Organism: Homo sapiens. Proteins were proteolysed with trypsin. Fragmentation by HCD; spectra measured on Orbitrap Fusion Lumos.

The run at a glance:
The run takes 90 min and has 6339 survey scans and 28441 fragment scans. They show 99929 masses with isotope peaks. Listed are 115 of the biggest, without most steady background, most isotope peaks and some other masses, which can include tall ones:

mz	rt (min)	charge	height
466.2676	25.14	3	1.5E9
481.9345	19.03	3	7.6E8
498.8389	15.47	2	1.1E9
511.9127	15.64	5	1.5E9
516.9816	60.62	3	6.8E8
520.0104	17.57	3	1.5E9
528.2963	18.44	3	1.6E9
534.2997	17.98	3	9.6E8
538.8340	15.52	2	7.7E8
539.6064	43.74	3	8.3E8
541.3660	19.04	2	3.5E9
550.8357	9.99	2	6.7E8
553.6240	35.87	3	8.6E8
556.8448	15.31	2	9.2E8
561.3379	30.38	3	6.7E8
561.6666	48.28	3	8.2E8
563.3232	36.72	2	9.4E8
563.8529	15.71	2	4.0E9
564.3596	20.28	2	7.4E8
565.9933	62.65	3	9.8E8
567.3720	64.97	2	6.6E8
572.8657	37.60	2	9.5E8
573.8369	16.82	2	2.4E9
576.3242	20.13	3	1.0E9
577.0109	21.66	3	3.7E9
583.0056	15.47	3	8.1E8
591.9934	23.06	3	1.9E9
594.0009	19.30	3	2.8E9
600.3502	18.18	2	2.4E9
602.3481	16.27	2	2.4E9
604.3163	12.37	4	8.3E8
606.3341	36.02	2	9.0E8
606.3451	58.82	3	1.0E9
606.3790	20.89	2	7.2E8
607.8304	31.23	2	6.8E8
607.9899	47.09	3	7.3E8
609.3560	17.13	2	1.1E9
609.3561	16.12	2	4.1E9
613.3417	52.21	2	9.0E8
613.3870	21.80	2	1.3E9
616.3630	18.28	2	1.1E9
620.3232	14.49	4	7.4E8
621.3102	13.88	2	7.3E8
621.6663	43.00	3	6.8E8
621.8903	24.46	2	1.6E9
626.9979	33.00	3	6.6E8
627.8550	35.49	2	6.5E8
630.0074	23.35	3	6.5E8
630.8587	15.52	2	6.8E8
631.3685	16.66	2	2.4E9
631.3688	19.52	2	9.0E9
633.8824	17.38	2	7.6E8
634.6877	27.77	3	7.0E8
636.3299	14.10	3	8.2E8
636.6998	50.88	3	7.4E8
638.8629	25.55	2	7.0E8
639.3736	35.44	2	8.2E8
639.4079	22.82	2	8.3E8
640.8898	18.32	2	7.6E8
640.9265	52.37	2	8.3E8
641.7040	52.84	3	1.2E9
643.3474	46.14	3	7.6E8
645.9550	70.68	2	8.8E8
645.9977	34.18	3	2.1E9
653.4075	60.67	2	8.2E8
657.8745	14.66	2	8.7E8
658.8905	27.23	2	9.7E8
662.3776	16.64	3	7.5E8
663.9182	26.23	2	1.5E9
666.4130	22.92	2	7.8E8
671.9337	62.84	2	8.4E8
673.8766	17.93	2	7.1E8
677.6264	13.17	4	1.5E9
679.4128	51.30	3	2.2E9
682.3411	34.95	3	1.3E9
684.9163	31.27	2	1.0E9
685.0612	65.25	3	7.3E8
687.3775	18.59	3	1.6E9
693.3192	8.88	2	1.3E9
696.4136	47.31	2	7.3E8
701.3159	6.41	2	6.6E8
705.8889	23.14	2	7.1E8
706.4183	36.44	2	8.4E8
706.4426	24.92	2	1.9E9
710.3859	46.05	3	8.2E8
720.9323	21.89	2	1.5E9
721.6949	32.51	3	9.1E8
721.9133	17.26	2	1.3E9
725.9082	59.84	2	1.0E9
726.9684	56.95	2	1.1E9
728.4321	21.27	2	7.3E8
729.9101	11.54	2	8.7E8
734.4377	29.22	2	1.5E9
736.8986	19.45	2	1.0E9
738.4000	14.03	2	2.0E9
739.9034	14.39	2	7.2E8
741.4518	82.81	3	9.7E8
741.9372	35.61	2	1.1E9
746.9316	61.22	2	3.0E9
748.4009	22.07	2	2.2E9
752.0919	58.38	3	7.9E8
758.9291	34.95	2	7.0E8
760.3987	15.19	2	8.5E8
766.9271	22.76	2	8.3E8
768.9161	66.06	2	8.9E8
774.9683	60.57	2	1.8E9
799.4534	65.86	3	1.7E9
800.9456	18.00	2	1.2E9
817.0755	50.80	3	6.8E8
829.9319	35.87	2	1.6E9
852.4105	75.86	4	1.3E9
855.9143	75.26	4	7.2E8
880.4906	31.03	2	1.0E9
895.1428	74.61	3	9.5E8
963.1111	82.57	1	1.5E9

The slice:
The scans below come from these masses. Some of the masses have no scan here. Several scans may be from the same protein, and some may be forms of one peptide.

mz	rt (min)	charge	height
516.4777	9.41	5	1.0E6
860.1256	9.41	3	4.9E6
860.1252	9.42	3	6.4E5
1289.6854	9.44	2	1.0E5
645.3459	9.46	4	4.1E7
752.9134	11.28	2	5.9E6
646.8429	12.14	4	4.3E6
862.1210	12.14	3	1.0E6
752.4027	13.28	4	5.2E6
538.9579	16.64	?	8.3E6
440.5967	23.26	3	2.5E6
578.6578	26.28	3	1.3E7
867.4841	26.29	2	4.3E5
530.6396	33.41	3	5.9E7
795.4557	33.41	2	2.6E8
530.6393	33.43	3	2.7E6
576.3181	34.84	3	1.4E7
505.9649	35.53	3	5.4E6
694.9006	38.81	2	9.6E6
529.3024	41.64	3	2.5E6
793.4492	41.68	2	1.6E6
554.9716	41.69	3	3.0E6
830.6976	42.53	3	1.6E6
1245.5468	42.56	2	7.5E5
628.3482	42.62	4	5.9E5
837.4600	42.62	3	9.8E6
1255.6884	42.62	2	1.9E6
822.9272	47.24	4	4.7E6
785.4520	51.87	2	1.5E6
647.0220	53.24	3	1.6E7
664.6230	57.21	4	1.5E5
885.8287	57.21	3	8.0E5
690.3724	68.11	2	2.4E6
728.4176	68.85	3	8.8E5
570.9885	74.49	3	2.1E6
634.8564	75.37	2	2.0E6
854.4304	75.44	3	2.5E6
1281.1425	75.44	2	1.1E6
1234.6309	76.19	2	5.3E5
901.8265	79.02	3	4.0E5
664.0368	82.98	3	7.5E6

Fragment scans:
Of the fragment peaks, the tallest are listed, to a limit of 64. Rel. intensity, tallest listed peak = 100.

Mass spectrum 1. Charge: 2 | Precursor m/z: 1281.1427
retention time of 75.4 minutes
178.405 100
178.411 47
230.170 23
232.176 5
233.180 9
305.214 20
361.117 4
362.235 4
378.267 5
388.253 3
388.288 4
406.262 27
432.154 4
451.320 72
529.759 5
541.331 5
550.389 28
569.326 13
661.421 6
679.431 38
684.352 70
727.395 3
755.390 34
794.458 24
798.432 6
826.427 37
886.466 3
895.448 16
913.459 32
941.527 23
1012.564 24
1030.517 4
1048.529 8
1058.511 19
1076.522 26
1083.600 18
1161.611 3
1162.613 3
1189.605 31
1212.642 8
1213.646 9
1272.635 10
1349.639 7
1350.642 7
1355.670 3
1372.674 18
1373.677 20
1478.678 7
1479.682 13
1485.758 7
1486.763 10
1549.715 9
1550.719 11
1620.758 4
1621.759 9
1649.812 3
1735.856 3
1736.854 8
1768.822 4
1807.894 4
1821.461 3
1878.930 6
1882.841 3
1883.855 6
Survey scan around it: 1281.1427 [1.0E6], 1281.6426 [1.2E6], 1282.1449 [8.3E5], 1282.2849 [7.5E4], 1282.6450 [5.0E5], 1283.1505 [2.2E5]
Putative peptide: (+304.21)-TYDAASYIC(+57.02)EAAFDEVK(+304.21)
ID confidence: confident, 99%
From: Lamina-associated polypeptide 2, isoform alpha (TMPO, P42166)
Fragment annotation: cleaved tag = 305.21; internal C(+57.02)EA = 361.12; a1 = 378.27; b1 = 406.26; internal C(+57.02)EAA = 432.15; y1 = 451.32; a2 = 541.33; y2 = 550.39; b2 = 569.33; y3-H2O = 661.42; y3 = 679.43; b3 = 684.35; a4 = 727.40; b4 = 755.39; y4 = 794.46; a5 = 798.43; b5 = 826.43; b6-H2O = 895.45; b6 = 913.46; y5 = 941.53; y6 = 1012.56; a7 = 1048.53; b7-H2O = 1058.51; b7 = 1076.52; y7 = 1083.60; a8 = 1161.61; a8 13C = 1162.61; b8 = 1189.61; y8 = 1212.64; y8 13C = 1213.65; precursor-NH3^2 = 1272.64; b9 = 1349.64; b9 13C = 1350.64; y9 = 1372.67; y9 13C = 1373.68; b10 = 1478.68; y10 = 1485.76; y10 13C = 1486.76; b11 = 1549.72; b11 13C = 1550.72; b12 = 1620.76; y12 = 1735.86; b14 = 1882.84; b14 13C = 1883.86

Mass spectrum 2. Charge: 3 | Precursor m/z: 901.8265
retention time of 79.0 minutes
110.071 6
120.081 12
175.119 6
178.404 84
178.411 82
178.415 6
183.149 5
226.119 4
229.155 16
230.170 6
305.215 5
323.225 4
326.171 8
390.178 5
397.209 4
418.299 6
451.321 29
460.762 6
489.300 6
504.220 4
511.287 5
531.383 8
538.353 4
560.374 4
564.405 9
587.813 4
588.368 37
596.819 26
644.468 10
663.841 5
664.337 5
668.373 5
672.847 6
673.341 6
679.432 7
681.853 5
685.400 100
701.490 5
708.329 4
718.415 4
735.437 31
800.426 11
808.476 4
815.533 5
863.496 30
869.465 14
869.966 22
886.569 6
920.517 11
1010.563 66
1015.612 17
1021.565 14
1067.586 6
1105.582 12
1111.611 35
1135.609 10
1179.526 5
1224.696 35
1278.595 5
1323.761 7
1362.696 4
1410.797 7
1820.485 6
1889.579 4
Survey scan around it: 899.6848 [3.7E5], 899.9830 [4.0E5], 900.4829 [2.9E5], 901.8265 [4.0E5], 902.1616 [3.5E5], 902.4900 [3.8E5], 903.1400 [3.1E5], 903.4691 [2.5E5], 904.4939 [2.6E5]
Putative peptide: (+304.21)-PSVFQGTNGTSVITPLDPTAQLR
ID confidence: confident, 99%
From: Nuclear receptor corepressor 1 (NCOR1, O75376)
Fragment annotation: imm. F = 120.08; y1 = 175.12; cleaved tag = 305.22; internal PLD = 326.17; b2 = 489.30; internal PTAQL = 511.29; a3 = 560.37; b3 = 588.37; y6-NH3 = 668.37; y6 = 685.40; b4 = 735.44; y7 = 800.43; b5 = 863.50; b6 = 920.52; y9 = 1010.56; b7 = 1021.57; y10 = 1111.61; b8 = 1135.61; y11 = 1224.70; y12 = 1323.76; b11-H2O = 1362.70; y13 = 1410.80

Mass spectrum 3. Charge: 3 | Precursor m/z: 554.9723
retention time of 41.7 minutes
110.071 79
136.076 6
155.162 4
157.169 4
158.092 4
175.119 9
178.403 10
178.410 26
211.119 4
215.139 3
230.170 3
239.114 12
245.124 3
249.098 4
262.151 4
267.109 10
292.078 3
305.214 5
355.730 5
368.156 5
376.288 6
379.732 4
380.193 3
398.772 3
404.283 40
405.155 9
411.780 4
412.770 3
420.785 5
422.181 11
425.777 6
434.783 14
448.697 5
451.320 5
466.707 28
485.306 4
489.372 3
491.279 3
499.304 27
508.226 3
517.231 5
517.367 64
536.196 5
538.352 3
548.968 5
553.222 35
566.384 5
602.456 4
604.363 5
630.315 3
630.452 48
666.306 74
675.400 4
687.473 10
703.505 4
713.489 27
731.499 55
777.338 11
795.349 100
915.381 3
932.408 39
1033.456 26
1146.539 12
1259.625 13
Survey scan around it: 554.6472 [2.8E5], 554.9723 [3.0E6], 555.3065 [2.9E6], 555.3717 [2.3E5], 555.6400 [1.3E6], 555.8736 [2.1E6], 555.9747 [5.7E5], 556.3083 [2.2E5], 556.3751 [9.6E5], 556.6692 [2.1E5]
Putative peptide: (+304.21)-VLLTHEIMC(+57.02)SR
ID confidence: confident, 99%
From: Transcription factor COE3 (EBF3, Q9H4W6) (or a close relative)
Fragment annotation: imm. H = 110.07; y1-NH3 = 158.09; y1 = 175.12; internal TH-CO = 211.12; internal LT = 215.14; internal TH = 239.11; y2-NH3 = 245.12; internal HE-H2O = 249.10; y2 = 262.15; internal HE = 267.11; internal MC(+57.02) = 292.08; cleaved tag = 305.21; internal THE = 368.16; a1 = 376.29; internal HEI = 380.19; b1 = 404.28; y3-NH3 = 405.16; y3 = 422.18; b5-H2O^2 = 425.78; b5^2 = 434.78; y7^2 = 466.71; a2 = 489.37; b6^2 = 499.30; y8-H2O^2 = 508.23; y8^2 = 517.23; b2 = 517.37; y4-NH3 = 536.20; precursor-H2O^3 = 548.97; y4 = 553.22; a3 = 602.46; y10^2 = 630.32; b3 = 630.45; y5 = 666.31; a4 = 703.51; b4-H2O = 713.49; b4 = 731.50; y6-H2O = 777.34; y6 = 795.35; y7-NH3 = 915.38; y7 = 932.41; y8 = 1033.46; y9 = 1146.54; y10 = 1259.63

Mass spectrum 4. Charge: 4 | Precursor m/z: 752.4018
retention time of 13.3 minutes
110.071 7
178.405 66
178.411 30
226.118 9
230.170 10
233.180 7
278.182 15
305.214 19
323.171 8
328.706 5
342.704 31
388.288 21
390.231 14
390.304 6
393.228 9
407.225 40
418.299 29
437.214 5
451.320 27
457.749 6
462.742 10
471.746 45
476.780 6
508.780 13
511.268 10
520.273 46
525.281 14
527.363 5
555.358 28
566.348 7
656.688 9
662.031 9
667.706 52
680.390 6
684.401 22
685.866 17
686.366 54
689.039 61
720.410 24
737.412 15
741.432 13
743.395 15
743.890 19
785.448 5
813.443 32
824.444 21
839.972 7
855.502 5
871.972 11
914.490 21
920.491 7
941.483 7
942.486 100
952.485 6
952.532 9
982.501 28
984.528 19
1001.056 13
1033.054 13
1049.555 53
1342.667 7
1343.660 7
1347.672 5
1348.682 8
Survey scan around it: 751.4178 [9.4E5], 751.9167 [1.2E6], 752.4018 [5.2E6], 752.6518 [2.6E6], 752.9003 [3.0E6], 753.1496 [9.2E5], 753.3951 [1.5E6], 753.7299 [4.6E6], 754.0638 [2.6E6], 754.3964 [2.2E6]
Putative peptide: (+304.21)-LHEEEPPQNM(+15.99)K(+304.21)PQSGNDK(+304.21)
ID confidence: confident, 98%
From: Eukaryotic translation initiation factor 2A (EIF2A, Q9BY44)
Fragment annotation: imm. H = 110.07; internal PQ = 226.12; b2^2 = 278.18; cleaved tag = 305.21; internal PPQ = 323.17; b3^2 = 342.70; a1 = 390.30; b4^2 = 407.23; b1 = 418.30; internal PPQN = 437.21; y1 = 451.32; b5-H2O^2 = 462.74; b5^2 = 471.75; b6-H2O^2 = 511.27; b6^2 = 520.27; y7^2 = 525.28; a2 = 527.36; b2 = 555.36; y2 = 566.35; y12^3 = 656.69; y3 = 680.39; b3 = 684.40; y13^3 = 689.04; y4 = 737.41; y8^2 = 741.43; a4 = 785.45; b4 = 813.44; y5 = 824.44; y10-CH4SO^2 = 839.97; y10^2 = 871.97; a5 = 914.49; b5 = 942.49; y12-CH4SO^2 = 952.53; y12^2 = 984.53; y13-CH4SO^2 = 1001.06; y13^2 = 1033.05; y7 = 1049.56

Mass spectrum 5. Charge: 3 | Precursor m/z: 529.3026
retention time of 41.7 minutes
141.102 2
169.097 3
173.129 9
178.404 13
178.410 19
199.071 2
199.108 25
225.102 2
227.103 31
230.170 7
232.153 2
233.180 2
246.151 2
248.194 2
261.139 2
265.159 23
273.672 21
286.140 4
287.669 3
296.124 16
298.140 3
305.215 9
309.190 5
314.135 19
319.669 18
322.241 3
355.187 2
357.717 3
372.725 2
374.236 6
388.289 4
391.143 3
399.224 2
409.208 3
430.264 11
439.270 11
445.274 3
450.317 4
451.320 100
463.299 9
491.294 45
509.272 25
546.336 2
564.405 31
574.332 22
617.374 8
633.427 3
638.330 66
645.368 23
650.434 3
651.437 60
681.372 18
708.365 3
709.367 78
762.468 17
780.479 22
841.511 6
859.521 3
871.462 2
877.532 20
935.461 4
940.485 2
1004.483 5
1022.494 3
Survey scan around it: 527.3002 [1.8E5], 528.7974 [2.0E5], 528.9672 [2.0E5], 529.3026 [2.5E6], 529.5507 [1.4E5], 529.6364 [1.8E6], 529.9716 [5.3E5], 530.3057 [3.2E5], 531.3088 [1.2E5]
Putative peptide: (+304.21)-WM(+15.99)APESLK(+304.21)
ID confidence: confident, 99%
From: Insulin receptor (INSR, P06213) (or a close relative)
Fragment annotation: internal AP-CO = 141.10; internal AP = 169.10; internal PE-CO = 199.11; internal PE = 227.10; internal PES-H2O = 296.12; internal APE = 298.14; cleaved tag = 305.22; internal PES = 314.14; y5-H2O^2 = 430.26; y5^2 = 439.27; y1 = 451.32; a1 = 463.30; b1 = 491.29; y2 = 564.41; b2-CH4SO = 574.33; y3-H2O = 633.43; b2 = 638.33; b3-CH4SO = 645.37; y3 = 651.44; a3 = 681.37; b3 = 709.37; y4-H2O = 762.47; y4 = 780.48; y5-H2O = 859.52; b5-CH4SO = 871.46; y5 = 877.53; b5 = 935.46; b6-H2O = 1004.48; b6 = 1022.49

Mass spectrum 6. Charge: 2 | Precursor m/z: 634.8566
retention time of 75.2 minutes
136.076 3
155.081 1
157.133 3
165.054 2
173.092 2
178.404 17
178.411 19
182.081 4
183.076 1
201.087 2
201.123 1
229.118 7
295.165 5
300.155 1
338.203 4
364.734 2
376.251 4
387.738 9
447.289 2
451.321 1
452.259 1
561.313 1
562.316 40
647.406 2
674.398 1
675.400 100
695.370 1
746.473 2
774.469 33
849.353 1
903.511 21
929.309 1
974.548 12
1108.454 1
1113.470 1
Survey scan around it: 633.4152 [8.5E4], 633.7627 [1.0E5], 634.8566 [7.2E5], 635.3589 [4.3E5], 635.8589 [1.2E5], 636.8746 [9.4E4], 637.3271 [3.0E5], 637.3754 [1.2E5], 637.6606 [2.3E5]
Putative peptide: (+304.21)-AADLVEALY
ID confidence: confident, 99%
From: Transcription factor COE3 (EBF3, Q9H4W6) (or a close relative)
Fragment annotation: imm. Y = 136.08; internal EA-CO = 173.09; y1 = 182.08; internal EA-H2O = 183.08; internal EA = 201.09; internal DL-CO = 201.12; internal DL = 229.12; y2 = 295.17; internal ADL = 300.16; b1 = 376.25; b2 = 447.29; b3 = 562.32; a4 = 647.41; b4 = 675.40; a5 = 746.47; b5 = 774.47; b6 = 903.51; b7 = 974.55

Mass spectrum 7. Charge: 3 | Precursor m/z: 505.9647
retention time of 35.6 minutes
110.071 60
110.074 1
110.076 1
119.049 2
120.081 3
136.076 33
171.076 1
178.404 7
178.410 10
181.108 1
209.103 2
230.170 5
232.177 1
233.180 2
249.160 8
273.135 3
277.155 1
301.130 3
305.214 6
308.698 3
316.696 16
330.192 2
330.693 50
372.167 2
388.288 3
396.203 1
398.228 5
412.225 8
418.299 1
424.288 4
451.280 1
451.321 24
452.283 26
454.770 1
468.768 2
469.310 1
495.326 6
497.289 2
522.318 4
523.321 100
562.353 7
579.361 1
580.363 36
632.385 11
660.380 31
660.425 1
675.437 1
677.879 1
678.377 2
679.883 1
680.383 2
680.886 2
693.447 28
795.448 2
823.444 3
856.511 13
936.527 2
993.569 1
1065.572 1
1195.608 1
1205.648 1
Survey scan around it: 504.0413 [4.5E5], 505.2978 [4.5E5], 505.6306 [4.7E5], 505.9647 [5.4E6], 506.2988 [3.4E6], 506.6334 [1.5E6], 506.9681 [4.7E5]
Putative peptide: (+304.21)-FAHYLEK(+304.21)
ID confidence: confident, 99%
From: All trans-polyprenyl-diphosphate synthase PDSS1 (PDSS1, Q5T2R2)
Fragment annotation: imm. H = 110.07; imm. F = 120.08; imm. Y = 136.08; internal AH-CO = 181.11; internal AH = 209.10; internal YL-CO = 249.16; internal HY-CO = 273.14; internal YL = 277.16; internal HY = 301.13; cleaved tag = 305.21; b3^2 = 330.69; internal AHY = 372.17; b4^2 = 412.23; a1 = 424.29; y1 = 451.32; b1 = 452.28; b5^2 = 468.77; a2 = 495.33; y5^2 = 497.29; b2 = 523.32; y2-H2O = 562.35; y2 = 580.36; a3 = 632.39; b3 = 660.38; y3-H2O = 675.44; y3 = 693.45; a4 = 795.45; b4 = 823.44; y4 = 856.51; b5 = 936.53; y5 = 993.57; b6 = 1065.57

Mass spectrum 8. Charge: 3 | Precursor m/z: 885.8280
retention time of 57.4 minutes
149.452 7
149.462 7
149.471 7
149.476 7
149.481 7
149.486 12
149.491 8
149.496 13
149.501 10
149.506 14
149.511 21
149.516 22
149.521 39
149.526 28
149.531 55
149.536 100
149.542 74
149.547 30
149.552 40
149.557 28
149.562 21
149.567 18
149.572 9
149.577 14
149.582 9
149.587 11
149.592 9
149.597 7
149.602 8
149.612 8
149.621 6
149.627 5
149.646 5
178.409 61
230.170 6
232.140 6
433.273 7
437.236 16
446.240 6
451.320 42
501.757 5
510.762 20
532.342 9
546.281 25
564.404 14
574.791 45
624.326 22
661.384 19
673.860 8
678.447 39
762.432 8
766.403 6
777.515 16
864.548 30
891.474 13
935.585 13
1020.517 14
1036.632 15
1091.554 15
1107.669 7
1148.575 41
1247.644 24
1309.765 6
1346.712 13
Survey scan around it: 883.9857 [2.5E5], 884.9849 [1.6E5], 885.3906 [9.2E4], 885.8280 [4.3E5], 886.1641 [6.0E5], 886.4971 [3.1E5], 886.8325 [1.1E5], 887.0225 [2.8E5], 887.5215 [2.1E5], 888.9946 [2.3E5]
Putative peptide: (+304.21)-QVETEEAGVVTTATASVNLK(+304.21)
ID confidence: confident, 99%
From: PC4 and SFRS1-interacting protein (PSIP1, O75475)
Fragment annotation: b1 = 433.27; y1 = 451.32; b2 = 532.34; y2 = 564.40; b3 = 661.38; y3 = 678.45; b4 = 762.43; y4 = 777.52; y5 = 864.55; b5 = 891.47; y6 = 935.59; b6 = 1020.52; y7 = 1036.63; b7 = 1091.55; y8 = 1107.67; b8 = 1148.58; b9 = 1247.64; y10 = 1309.77; b10 = 1346.71

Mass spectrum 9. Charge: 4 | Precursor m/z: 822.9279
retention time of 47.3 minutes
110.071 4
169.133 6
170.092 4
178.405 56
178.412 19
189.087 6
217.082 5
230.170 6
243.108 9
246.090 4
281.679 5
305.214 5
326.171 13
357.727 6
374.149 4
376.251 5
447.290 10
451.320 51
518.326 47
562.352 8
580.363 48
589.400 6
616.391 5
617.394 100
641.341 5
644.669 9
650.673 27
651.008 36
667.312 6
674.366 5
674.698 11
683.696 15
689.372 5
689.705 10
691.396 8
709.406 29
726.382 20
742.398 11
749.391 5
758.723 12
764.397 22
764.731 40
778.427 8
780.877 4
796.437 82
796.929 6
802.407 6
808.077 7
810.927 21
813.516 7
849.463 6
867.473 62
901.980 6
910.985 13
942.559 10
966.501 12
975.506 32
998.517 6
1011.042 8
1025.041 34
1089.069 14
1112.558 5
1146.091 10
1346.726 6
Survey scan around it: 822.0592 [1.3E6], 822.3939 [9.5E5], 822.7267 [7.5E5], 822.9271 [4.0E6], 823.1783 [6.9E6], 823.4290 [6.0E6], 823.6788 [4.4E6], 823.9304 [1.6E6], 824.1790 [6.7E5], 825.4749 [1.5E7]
Putative peptide: (+304.21)-AAAVPVEFQEHHLSEVQNMASEEK(+304.21)
ID confidence: confident, 99%
From: Isocitrate dehydrogenase [NAD] subunit beta, mitochondrial (IDH3B, O43837)
Fragment annotation: imm. H = 110.07; internal SE-CO = 189.09; internal SE = 217.08; internal QN = 243.11; internal NM = 246.09; y2-H2O^2 = 281.68; cleaved tag = 305.21; internal PVE = 326.17; internal QNM = 374.15; b1 = 376.25; b2 = 447.29; y1 = 451.32; b3 = 518.33; y2-H2O = 562.35; y2 = 580.36; a4 = 589.40; b4 = 617.39; b15^3 = 650.67; b15^3 13C = 651.01; b16^3 = 683.70; y3-H2O = 691.40; y3 = 709.41; b17^3 = 726.38; b11^2 = 742.40; b18^3 = 764.40; b18^3 13C = 764.73; y4-H2O = 778.43; y4 = 796.44; b12-NH3^2 = 802.41; b19^3 = 808.08; b12^2 = 810.93; b6 = 813.52; y5-H2O = 849.46; y5 = 867.47; b14-H2O^2 = 901.98; b14^2 = 910.99; b7 = 942.56; b15-H2O^2 = 966.50; b15^2 = 975.51; y6 = 998.52; b16^2 = 1025.04; b17^2 = 1089.07; y7 = 1112.56; b18^2 = 1146.09; b10 = 1346.73

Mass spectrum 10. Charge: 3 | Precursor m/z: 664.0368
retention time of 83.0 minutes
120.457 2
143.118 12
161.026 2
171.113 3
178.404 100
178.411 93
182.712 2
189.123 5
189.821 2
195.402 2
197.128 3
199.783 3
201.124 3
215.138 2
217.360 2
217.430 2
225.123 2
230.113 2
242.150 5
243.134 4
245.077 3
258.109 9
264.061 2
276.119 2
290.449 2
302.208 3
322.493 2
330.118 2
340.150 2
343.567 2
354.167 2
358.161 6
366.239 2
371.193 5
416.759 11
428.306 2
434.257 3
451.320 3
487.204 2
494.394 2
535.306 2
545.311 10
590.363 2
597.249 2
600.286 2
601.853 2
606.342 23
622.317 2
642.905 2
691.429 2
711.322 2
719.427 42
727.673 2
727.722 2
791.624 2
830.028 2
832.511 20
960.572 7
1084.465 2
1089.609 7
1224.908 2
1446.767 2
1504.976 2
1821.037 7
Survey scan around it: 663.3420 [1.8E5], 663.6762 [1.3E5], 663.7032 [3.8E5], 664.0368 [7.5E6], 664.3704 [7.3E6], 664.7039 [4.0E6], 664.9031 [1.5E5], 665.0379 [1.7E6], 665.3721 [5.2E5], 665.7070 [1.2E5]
Putative peptide: (+304.21)-ETALLQELEDLELGI
ID confidence: confident, 99%
From: Eukaryotic translation initiation factor 2A (EIF2A, Q9BY44)
Fragment annotation: y2-H2O = 171.11; y2 = 189.12; y3 = 302.21; internal LED-H2O = 340.15; internal LED = 358.16; internal LQE = 371.19; b1 = 434.26; internal ELED = 487.20; b2 = 535.31; b3 = 606.34; a4 = 691.43; b4 = 719.43; b5 = 832.51; b6 = 960.57; b7 = 1089.61; b10 = 1446.77

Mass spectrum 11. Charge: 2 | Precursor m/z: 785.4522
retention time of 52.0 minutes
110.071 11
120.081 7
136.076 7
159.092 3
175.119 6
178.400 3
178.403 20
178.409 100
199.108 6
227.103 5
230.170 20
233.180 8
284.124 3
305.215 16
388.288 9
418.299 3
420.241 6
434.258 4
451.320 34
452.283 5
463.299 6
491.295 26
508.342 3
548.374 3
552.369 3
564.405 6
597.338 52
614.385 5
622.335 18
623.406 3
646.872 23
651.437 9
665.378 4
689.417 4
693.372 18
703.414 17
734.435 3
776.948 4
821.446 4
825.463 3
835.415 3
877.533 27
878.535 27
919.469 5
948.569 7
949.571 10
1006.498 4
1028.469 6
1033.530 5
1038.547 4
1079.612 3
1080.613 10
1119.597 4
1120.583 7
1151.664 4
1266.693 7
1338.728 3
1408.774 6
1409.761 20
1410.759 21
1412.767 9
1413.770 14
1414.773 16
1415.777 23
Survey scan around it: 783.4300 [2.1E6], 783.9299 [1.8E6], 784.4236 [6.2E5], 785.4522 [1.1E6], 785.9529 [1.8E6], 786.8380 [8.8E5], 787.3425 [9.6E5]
Relative to scan 5, the neutral mass is about 16.00 Da lighter. Shared peaks include that scan's b1, y1, y2, y3 and y5. Shifted by that mass: that scan's b2 to 622.34, b3 to 693.37, b5 to 919.47, b6 to 1006.50.
Putative peptide: (+304.21)-WMAPESLK(+304.21)
ID confidence: confident, 99%
From: Insulin receptor (INSR, P06213) (or a close relative)
Fragment annotation: imm. W = 159.09; cleaved tag = 305.22; y1 = 451.32; a1 = 463.30; b1 = 491.30; y2 = 564.41; b2 = 622.34; y3 = 651.44; a3 = 665.38; b3 = 693.37; y5 = 877.53; y5 13C = 878.54; b5 = 919.47; y6 = 948.57; b6 = 1006.50; y7 = 1079.61

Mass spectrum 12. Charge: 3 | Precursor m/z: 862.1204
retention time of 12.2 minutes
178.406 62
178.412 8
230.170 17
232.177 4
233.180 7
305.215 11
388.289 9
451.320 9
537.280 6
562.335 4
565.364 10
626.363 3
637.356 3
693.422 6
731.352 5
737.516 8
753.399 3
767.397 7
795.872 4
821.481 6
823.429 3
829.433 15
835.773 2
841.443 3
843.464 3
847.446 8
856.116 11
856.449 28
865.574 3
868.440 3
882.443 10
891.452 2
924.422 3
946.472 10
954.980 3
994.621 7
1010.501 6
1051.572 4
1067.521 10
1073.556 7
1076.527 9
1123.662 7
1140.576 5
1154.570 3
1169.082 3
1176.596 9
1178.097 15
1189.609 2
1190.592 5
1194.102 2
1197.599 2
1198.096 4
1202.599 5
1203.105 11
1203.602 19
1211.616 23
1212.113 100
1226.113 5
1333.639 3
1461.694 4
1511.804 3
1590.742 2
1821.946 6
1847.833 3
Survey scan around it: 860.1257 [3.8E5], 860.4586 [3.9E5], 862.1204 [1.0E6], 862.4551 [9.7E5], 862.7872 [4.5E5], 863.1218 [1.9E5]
Putative peptide: (+304.21)-K(+304.21)QEEQMETEQQNK(+304.21), carrying a sodium ion in place of a proton (+21.982 Da) at an undetermined site
ID confidence: fairly confident, 90%
From: PC4 and SFRS1-interacting protein (PSIP1, O75475)
Fragment annotation: cleaved tag = 305.22; y1 = 451.32; b4^2 = 562.34; y2 = 565.36; b5^2 = 626.36; y3 = 693.42; y9^2 = 731.35; b1 = 737.52; b7^2 = 767.40; y10^2 = 795.87; y4 = 821.48; precursor-H2O^3 = 856.12; precursor-NH3^3 = 856.45; b2 = 865.57; b9^2 = 882.44; y12^2 = 924.42; b10^2 = 946.47; b3 = 994.62; b11^2 = 1010.50; y6 = 1051.57; b12^2 = 1067.52; b4 = 1123.66; y7 = 1202.60; y8 = 1333.64; y9 = 1461.69; y10 = 1590.74; y12 = 1847.83

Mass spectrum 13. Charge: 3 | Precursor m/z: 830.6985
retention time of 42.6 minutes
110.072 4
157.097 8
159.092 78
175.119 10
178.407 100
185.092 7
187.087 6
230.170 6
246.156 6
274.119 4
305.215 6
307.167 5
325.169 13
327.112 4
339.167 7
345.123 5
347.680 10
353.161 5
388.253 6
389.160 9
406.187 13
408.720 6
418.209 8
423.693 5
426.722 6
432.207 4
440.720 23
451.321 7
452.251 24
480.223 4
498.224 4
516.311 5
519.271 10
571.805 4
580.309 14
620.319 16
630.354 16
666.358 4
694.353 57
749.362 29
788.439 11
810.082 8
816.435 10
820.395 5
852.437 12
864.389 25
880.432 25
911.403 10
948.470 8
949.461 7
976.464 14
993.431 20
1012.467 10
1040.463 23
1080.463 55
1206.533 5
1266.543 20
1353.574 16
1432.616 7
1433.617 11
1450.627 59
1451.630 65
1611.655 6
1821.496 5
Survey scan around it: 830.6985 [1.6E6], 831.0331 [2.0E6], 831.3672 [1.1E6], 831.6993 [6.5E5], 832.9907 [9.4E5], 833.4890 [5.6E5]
Putative peptide: (+304.21)-M(+15.99)QNWC(+57.02)PSWSEDETLC(+57.02)AR
ID confidence: confident, 99%
From: Eukaryotic translation initiation factor 2A (EIF2A, Q9BY44)
Fragment annotation: internal PS-CO = 157.10; imm. W = 159.09; y1 = 175.12; internal PS = 185.09; y2 = 246.16; internal SW = 274.12; cleaved tag = 305.22; internal C(+57.02)PS-H2O = 327.11; internal C(+57.02)PS = 345.12; y3-NH3 = 389.16; y3 = 406.19; y7-H2O^2 = 423.69; b1 = 452.25; b2-CH4SO = 516.31; y4 = 519.27; b2 = 580.31; y5 = 620.32; b3-CH4SO = 630.35; a3 = 666.36; b3 = 694.35; y6 = 749.36; b4-CH4SO = 816.44; a4 = 852.44; y7 = 864.39; b4 = 880.43; b5-CH4SO = 976.46; y8 = 993.43; a5 = 1012.47; b5 = 1040.46; y9 = 1080.46; b7-H2O = 1206.53; y10 = 1266.54; y11 = 1353.57; y12-H2O = 1432.62; y12-H2O 13C = 1433.62; y12 = 1450.63; y12 13C = 1451.63

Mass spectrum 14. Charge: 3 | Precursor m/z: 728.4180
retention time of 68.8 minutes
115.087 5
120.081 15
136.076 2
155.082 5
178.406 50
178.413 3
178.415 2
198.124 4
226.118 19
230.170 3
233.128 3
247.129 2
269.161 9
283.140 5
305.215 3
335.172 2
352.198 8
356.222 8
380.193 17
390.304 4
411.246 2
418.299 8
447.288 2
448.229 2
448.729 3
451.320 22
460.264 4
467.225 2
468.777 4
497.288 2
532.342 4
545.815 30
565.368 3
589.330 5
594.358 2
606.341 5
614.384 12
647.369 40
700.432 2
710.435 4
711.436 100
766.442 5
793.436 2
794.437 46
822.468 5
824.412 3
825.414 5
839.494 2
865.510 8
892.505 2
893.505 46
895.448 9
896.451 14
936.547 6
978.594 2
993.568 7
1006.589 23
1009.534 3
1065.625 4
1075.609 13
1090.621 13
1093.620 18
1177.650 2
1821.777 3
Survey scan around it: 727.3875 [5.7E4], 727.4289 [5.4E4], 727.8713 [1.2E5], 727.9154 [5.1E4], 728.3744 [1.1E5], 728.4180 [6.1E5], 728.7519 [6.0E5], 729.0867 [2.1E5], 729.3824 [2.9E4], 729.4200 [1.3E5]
Putative peptide: (+304.21)-INDFVLSPGPQPYK(+304.21)
ID confidence: confident, 99%
From: Eukaryotic translation initiation factor 2A (EIF2A, Q9BY44)
Fragment annotation: imm. F = 120.08; imm. Y = 136.08; internal PG = 155.08; internal PQ-CO = 198.12; internal PQ = 226.12; internal GPQ = 283.14; cleaved tag = 305.22; y3^2 = 356.22; internal PGPQ = 380.19; a1 = 390.30; b1 = 418.30; y1 = 451.32; y5-NH3^2 = 460.26; y5^2 = 468.78; y6^2 = 497.29; b2 = 532.34; y7^2 = 545.82; y8^2 = 589.33; y2 = 614.38; b3 = 647.37; y3 = 711.44; a4 = 766.44; b4 = 794.44; y4-NH3 = 822.47; y4 = 839.49; a5 = 865.51; b5 = 893.51; y5 = 936.55; a6 = 978.59; y6 = 993.57; b6 = 1006.59; a7 = 1065.63; b7-H2O = 1075.61; y7 = 1090.62; b7 = 1093.62; y8 = 1177.65

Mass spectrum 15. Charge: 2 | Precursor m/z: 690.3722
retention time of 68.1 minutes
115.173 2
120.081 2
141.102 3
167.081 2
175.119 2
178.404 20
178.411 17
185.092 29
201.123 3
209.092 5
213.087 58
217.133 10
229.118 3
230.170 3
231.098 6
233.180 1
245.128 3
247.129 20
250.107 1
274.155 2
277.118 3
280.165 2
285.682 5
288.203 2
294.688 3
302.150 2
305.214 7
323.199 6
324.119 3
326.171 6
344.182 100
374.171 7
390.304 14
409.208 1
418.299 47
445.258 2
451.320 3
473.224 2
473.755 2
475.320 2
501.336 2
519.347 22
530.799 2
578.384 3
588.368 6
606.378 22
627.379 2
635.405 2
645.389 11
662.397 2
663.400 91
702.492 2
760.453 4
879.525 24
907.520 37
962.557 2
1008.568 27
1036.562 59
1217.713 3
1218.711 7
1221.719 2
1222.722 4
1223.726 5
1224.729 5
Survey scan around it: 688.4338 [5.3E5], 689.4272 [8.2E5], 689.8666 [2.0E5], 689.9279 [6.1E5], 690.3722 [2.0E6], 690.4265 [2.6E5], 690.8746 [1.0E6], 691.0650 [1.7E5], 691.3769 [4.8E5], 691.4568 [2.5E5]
Putative peptide: (+304.21)-ITSGPFEPDL
ID confidence: confident, 99%
From: Proliferation-associated protein 2G4 (PA2G4, Q9UQ80)
Fragment annotation: imm. F = 120.08; internal PD-CO = 185.09; internal PD = 213.09; internal PF-CO = 217.13; y2-H2O = 229.12; internal PF = 245.13; y2 = 247.13; internal FE = 277.12; internal GPF = 302.15; cleaved tag = 305.21; y3-H2O = 326.17; y3 = 344.18; internal PFE = 374.17; a1 = 390.30; b1 = 418.30; y4 = 473.22; b2-H2O = 501.34; b2 = 519.35; a3 = 578.38; b3-H2O = 588.37; b3 = 606.38; a4 = 635.41; b4-H2O = 645.39; b4 = 663.40; b5 = 760.45; a6 = 879.53; b6 = 907.52; a7 = 1008.57; b7 = 1036.56

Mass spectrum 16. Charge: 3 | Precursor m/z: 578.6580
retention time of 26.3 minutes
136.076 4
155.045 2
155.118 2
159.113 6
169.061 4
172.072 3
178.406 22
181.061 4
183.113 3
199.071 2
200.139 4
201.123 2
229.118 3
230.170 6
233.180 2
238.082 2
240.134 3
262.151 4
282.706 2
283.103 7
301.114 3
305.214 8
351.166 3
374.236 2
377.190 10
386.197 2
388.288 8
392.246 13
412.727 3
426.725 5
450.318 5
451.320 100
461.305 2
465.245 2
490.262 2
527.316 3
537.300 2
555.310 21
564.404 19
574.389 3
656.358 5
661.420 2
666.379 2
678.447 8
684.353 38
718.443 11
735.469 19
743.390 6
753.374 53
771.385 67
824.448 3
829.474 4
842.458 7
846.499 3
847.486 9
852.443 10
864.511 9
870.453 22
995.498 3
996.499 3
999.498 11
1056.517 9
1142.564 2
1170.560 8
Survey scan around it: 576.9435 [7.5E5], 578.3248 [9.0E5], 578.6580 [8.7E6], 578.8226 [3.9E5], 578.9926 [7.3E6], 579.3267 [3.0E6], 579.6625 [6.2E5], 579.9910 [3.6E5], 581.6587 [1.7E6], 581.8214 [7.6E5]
Putative peptide: (+304.21)-SYESVEGNIK(+304.21)
ID confidence: confident, 99%
From: Nuclear receptor corepressor 1 (NCOR1, O75376)
Fragment annotation: imm. Y = 136.08; internal GN = 172.07; internal VE-CO = 201.12; internal VE = 229.12; y2^2 = 282.71; internal EGN-H2O = 283.10; internal EGN = 301.11; cleaved tag = 305.21; b1 = 392.25; y1 = 451.32; a2 = 527.32; b2-H2O = 537.30; b2 = 555.31; y2 = 564.40; a3 = 656.36; y3-NH3 = 661.42; y3 = 678.45; b3 = 684.35; y4-NH3 = 718.44; y4 = 735.47; a4 = 743.39; b4-H2O = 753.37; b4 = 771.39; a5 = 842.46; y5-H2O = 846.50; y5-NH3 = 847.49; b5-H2O = 852.44; y5 = 864.51; b5 = 870.45; b6 = 999.50; b7 = 1056.52; a8 = 1142.56; b8 = 1170.56

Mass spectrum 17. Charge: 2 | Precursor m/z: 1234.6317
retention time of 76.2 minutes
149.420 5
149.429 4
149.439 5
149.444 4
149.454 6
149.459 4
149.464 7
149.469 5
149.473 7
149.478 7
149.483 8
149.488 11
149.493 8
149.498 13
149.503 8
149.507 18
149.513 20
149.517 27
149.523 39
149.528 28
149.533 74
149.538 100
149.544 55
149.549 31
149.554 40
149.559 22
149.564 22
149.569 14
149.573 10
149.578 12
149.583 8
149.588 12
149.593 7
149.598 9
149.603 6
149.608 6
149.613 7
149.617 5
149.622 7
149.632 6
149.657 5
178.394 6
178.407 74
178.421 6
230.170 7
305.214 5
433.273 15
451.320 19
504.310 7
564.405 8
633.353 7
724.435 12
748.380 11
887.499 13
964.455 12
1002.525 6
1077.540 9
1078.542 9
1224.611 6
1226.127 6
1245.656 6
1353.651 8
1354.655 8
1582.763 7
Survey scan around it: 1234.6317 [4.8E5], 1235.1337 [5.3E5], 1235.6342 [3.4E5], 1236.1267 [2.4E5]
Putative peptide: (+304.21)-QAEDSELFELDYC(+57.02)LK(+304.21)
ID confidence: fairly confident, 90%
From: Insulin receptor (INSR, P06213)
Fragment annotation: cleaved tag = 305.21; b1 = 433.27; y1 = 451.32; b2 = 504.31; y2 = 564.41; b3 = 633.35; y3 = 724.44; b4 = 748.38; y4 = 887.50; b6 = 964.46; y5 = 1002.53; b7 = 1077.54; b7 13C = 1078.54; b8 = 1224.61; precursor-NH3^2 = 1226.13; b9 = 1353.65; b9 13C = 1354.66

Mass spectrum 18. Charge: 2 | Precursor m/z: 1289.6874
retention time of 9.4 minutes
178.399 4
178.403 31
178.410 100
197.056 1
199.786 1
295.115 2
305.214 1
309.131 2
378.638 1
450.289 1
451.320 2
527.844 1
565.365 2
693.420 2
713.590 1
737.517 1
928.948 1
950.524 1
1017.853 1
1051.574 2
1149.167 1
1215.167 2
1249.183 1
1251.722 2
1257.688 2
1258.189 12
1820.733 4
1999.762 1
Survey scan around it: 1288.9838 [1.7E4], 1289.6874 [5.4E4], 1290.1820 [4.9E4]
Relative to scan 12, this peptide measures about 5.98 Da lighter. Shared peaks include scan 12's b1, y1, y2, y3 and y6.
Putative peptide: (+304.21)-K(+304.21)QEEQM(+15.99)ETEQQNK(+304.21)
ID confidence: fairly confident, 90%
From: PC4 and SFRS1-interacting protein (PSIP1, O75475)
Fragment annotation: cleaved tag = 305.21; y1 = 451.32; y2 = 565.37; y3 = 693.42; b1 = 737.52; y5 = 950.52; y6 = 1051.57; b5 = 1251.72; precursor-CH4SO^2 = 1257.69

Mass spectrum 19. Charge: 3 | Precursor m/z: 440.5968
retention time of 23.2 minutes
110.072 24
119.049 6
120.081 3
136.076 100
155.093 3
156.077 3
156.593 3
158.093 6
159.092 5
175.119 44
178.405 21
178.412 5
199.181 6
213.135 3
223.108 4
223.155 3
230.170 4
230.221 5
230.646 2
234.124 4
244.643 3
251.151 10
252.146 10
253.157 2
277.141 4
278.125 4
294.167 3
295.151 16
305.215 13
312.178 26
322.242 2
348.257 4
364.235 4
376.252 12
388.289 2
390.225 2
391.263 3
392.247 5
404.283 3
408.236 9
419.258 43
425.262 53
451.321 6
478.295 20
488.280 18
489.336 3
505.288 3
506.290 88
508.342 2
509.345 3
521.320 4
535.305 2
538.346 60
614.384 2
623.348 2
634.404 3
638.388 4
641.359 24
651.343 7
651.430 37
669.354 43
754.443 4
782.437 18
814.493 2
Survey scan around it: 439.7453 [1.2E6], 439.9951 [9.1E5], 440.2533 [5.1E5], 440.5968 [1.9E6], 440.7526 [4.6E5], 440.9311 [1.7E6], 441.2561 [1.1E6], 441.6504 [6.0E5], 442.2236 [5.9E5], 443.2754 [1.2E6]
Putative peptide: (+304.21)-NSYLILHR
ID confidence: confident, 99%
From: Zinc finger protein with KRAB and SCAN domains 1 (ZKSCAN1, P17029)
Fragment annotation: imm. H = 110.07; imm. Y = 136.08; y2^2 = 156.59; y1-NH3 = 158.09; y1 = 175.12; y3^2 = 213.14; internal LH-CO = 223.16; internal LH = 251.15; y2-H2O = 294.17; y2-NH3 = 295.15; cleaved tag = 305.22; y2 = 312.18; internal ILH = 364.24; a1 = 391.26; y3-NH3 = 408.24; b1 = 419.26; y3 = 425.26; a2 = 478.30; b2-H2O = 488.28; b2 = 506.29; y4-NH3 = 521.32; y4 = 538.35; y5-NH3 = 634.40; a3 = 641.36; b3-H2O = 651.34; y5 = 651.43; b3 = 669.35; a4 = 754.44; b4 = 782.44; y6 = 814.49

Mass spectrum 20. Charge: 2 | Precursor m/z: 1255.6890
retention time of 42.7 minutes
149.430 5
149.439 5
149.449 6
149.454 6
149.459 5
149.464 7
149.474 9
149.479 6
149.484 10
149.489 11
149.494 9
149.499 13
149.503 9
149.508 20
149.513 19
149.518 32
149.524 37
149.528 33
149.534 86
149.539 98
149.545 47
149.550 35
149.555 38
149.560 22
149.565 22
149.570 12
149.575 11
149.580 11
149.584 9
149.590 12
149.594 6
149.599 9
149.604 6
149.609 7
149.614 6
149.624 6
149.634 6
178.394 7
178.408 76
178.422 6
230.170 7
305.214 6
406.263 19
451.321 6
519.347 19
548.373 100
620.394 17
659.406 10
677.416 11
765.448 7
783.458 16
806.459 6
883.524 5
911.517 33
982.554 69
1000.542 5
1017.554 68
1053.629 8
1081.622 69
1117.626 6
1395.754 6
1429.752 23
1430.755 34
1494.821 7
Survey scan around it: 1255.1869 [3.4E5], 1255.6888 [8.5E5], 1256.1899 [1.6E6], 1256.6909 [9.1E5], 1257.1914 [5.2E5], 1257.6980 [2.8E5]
Putative peptide: (+304.21)-TITYQAVPSEVPNEEPK(+304.21)
ID confidence: confident, 99%
From: Eukaryotic translation initiation factor 2A (EIF2A, Q9BY44)
Fragment annotation: cleaved tag = 305.21; b1 = 406.26; y1 = 451.32; b2 = 519.35; y2 = 548.37; b3 = 620.39; y3-H2O = 659.41; y3 = 677.42; b4-H2O = 765.45; b4 = 783.46; y4 = 806.46; a5 = 883.52; b5 = 911.52; b6 = 982.55; y6 = 1017.55; a7 = 1053.63; b7 = 1081.62; y10 = 1429.75; y10 13C = 1430.76

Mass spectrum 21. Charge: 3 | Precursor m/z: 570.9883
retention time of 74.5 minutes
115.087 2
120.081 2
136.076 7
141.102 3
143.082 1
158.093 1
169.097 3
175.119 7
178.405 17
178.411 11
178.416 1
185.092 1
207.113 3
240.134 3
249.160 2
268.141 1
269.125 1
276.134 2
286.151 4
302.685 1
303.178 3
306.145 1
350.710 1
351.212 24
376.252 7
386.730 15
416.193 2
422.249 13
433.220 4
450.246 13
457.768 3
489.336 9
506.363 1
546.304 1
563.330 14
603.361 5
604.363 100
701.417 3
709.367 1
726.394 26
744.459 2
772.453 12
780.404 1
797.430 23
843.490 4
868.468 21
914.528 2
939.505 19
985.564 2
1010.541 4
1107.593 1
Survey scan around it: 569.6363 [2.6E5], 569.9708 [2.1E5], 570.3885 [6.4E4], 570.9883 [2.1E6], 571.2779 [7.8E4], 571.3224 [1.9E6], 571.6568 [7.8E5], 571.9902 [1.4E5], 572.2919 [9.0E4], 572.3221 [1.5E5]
Putative peptide: (+304.21)-ALDPAAAAYLFQR
ID confidence: confident, 99%
From: Nuclear receptor corepressor 1 (NCOR1, O75376)
Fragment annotation: internal AA-CO = 115.09; imm. F = 120.08; imm. Y = 136.08; internal PA-CO = 141.10; internal AA = 143.08; y1-NH3 = 158.09; internal PA = 169.10; y1 = 175.12; internal PAA = 240.13; internal FQ = 276.13; y2-NH3 = 286.15; y2 = 303.18; internal AAY = 306.15; b1 = 376.25; y3-NH3 = 433.22; y3 = 450.25; b2 = 489.34; y4-NH3 = 546.30; y4 = 563.33; b3 = 604.36; b4 = 701.42; y5-NH3 = 709.37; y5 = 726.39; a5 = 744.46; b5 = 772.45; y6-NH3 = 780.40; y6 = 797.43; b6 = 843.49; y7 = 868.47; b7 = 914.53; y8 = 939.51; b8 = 985.56; y9 = 1010.54; y10 = 1107.59

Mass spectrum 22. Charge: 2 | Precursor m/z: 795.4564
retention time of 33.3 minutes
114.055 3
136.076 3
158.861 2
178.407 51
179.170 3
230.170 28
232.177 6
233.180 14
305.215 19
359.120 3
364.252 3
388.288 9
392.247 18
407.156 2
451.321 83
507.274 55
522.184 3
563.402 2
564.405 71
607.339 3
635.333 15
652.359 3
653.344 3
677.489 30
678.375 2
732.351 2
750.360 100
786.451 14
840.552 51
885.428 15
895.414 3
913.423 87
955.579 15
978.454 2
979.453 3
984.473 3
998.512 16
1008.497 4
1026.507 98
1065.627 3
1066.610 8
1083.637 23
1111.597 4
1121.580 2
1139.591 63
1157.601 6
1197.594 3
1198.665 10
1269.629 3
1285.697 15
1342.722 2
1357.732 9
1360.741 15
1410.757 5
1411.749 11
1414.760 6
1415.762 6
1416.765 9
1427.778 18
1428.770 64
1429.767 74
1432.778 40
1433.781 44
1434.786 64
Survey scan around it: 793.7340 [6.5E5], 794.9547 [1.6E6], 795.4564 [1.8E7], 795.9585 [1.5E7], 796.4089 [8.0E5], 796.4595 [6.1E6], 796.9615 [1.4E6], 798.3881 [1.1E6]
Putative peptide: (+304.21)-SDQDYILK(+304.21)
ID confidence: confident, 99%
From: Proliferation-associated protein 2G4 (PA2G4, Q9UQ80)
Fragment annotation: imm. Y = 136.08; cleaved tag = 305.22; internal DQD = 359.12; a1 = 364.25; b1 = 392.25; internal QDY = 407.16; y1 = 451.32; b2 = 507.27; internal DQDY = 522.18; y2 = 564.41; a3 = 607.34; b3 = 635.33; y3 = 677.49; b4-H2O = 732.35; b4 = 750.36; precursor-H2O^2 = 786.45; y4 = 840.55; a5 = 885.43; b5-H2O = 895.41; b5 = 913.42; y5 = 955.58; a6 = 998.51; b6-H2O = 1008.50; b6 = 1026.51; y6-H2O = 1065.63; y6-NH3 = 1066.61; y6 = 1083.64; a7 = 1111.60; b7-H2O = 1121.58; b7 = 1139.59; y7 = 1198.67

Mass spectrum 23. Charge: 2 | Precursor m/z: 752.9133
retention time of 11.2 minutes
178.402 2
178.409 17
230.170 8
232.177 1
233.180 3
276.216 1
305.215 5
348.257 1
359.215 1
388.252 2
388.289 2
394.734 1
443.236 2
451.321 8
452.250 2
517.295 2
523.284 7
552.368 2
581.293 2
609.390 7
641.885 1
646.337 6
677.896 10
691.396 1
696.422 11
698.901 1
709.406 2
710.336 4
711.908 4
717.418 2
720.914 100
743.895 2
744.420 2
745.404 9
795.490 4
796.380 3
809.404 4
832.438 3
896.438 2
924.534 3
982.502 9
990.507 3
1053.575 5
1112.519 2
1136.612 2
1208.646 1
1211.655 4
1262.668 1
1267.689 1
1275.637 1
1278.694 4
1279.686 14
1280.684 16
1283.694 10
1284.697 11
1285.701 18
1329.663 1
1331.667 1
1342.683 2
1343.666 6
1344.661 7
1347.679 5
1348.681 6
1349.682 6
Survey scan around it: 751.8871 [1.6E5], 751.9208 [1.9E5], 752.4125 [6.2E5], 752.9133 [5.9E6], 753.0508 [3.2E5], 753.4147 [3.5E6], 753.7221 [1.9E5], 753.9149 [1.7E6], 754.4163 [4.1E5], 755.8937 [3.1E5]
Putative peptide: (+304.21)-M(+15.99)EEVSGTK(+304.21)
ID confidence: fairly confident, 90%
From: Insulin receptor (INSR, P06213)
Fragment annotation: cleaved tag = 305.22; y1 = 451.32; b1 = 452.25; b2-CH4SO = 517.30; y2 = 552.37; b2 = 581.29; y3 = 609.39; b3-CH4SO = 646.34; y4 = 696.42; b3 = 710.34; precursor-CH4SO^2 = 720.91; b4-CH4SO = 745.40; y5 = 795.49; b4 = 809.40; b5-CH4SO = 832.44; b5 = 896.44; y6 = 924.53; b7-CH4SO = 990.51; y7 = 1053.58

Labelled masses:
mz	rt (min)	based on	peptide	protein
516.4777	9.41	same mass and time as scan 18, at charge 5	(+304.21)-K(+304.21)QEEQM(+15.99)ETEQQNK(+304.21)	PSIP1
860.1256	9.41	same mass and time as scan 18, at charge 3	(+304.21)-K(+304.21)QEEQM(+15.99)ETEQQNK(+304.21)	PSIP1
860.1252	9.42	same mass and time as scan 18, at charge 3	(+304.21)-K(+304.21)QEEQM(+15.99)ETEQQNK(+304.21)	PSIP1
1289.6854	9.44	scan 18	(+304.21)-K(+304.21)QEEQM(+15.99)ETEQQNK(+304.21)	PSIP1
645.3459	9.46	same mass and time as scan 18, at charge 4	(+304.21)-K(+304.21)QEEQM(+15.99)ETEQQNK(+304.21)	PSIP1
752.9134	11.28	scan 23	(+304.21)-M(+15.99)EEVSGTK(+304.21)	INSR
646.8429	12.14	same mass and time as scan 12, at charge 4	(+304.21)-K(+304.21)QEEQMETEQQNK(+304.21) and a sodium ion in place of a proton (+21.982 Da), position not fixed by the fragments	PSIP1
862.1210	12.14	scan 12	(+304.21)-K(+304.21)QEEQMETEQQNK(+304.21) + a sodium ion in place of a proton (+21.982 Da) (site open)	PSIP1
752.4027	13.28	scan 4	(+304.21)-LHEEEPPQNM(+15.99)K(+304.21)PQSGNDK(+304.21)	EIF2A
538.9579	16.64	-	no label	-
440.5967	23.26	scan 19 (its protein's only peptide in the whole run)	(+304.21)-NSYLILHR	ZKSCAN1 (rests on one peptide)
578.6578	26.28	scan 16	(+304.21)-SYESVEGNIK(+304.21)	NCOR1
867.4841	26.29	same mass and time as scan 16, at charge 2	(+304.21)-SYESVEGNIK(+304.21)	NCOR1
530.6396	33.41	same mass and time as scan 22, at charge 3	(+304.21)-SDQDYILK(+304.21)	PA2G4
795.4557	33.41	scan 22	(+304.21)-SDQDYILK(+304.21)	PA2G4
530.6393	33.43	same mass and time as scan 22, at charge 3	(+304.21)-SDQDYILK(+304.21)	PA2G4
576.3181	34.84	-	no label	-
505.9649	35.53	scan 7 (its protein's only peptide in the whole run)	(+304.21)-FAHYLEK(+304.21)	PDSS1 (rests on one peptide)
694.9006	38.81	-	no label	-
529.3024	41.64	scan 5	(+304.21)-WM(+15.99)APESLK(+304.21)	INSR (or a close relative)
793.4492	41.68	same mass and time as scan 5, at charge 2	(+304.21)-WM(+15.99)APESLK(+304.21)	INSR (or a close relative)
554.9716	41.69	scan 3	(+304.21)-VLLTHEIMC(+57.02)SR	EBF3 (or a close relative)
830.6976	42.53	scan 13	(+304.21)-M(+15.99)QNWC(+57.02)PSWSEDETLC(+57.02)AR	EIF2A
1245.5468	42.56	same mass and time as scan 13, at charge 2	(+304.21)-M(+15.99)QNWC(+57.02)PSWSEDETLC(+57.02)AR	EIF2A
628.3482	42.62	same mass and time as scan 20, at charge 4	(+304.21)-TITYQAVPSEVPNEEPK(+304.21)	EIF2A
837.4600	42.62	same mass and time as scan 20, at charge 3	(+304.21)-TITYQAVPSEVPNEEPK(+304.21)	EIF2A
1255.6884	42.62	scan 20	(+304.21)-TITYQAVPSEVPNEEPK(+304.21)	EIF2A
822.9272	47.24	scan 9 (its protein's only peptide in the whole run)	(+304.21)-AAAVPVEFQEHHLSEVQNMASEEK(+304.21)	IDH3B (rests on one peptide)
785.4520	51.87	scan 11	(+304.21)-WMAPESLK(+304.21)	INSR (or a close relative)
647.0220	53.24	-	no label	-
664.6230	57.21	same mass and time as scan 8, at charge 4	(+304.21)-QVETEEAGVVTTATASVNLK(+304.21)	PSIP1
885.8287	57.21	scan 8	(+304.21)-QVETEEAGVVTTATASVNLK(+304.21)	PSIP1
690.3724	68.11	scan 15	(+304.21)-ITSGPFEPDL	PA2G4
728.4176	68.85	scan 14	(+304.21)-INDFVLSPGPQPYK(+304.21)	EIF2A
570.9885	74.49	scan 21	(+304.21)-ALDPAAAAYLFQR	NCOR1
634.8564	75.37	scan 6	(+304.21)-AADLVEALY	EBF3 (or a close relative)
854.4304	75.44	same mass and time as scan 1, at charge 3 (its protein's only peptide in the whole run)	(+304.21)-TYDAASYIC(+57.02)EAAFDEVK(+304.21)	TMPO (rests on one peptide)
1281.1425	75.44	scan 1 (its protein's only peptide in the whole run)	(+304.21)-TYDAASYIC(+57.02)EAAFDEVK(+304.21)	TMPO (rests on one peptide)
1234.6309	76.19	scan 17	(+304.21)-QAEDSELFELDYC(+57.02)LK(+304.21)	INSR
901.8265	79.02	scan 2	(+304.21)-PSVFQGTNGTSVITPLDPTAQLR	NCOR1
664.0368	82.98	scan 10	(+304.21)-ETALLQELEDLELGI	EIF2A

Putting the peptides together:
- Scans 2, 16 and 21: 3 peptides of Nuclear receptor corepressor 1 (NCOR1, O75376). These scans cover residues 1246-1255, 1577-1589 and 1772-1794 of its 2440 residues.
- Scans 3 and 6: 2 peptides of Transcription factor COE3 (EBF3, Q9H4W6). These scans cover residues 153-163 and 383-391 of its 596 residues. Each could also come from a close relative.
- Scans 4, 10, 13, 14 and 20: 5 peptides of Eukaryotic translation initiation factor 2A (EIF2A, Q9BY44). These scans cover residues 128-144, 170-183, 425-441, 461-478 and 571-585 of its 585 residues.
- Scans 5, 11, 17 and 23: 3 peptides of Insulin receptor (INSR, P06213). These scans cover residues 469-476, 662-676 and 1202-1209 of its 1382 residues. 1 of the peptides could also come from a close relative.
- Scans 8, 12 and 18: 2 peptides of PC4 and SFRS1-interacting protein (PSIP1, O75475). These scans cover residues 156-175 and 317-329 of its 530 residues.
- Scans 15 and 22: 2 peptides of Proliferation-associated protein 2G4 (PA2G4, Q9UQ80). These scans cover residues 94-101 and 333-342 of its 394 residues.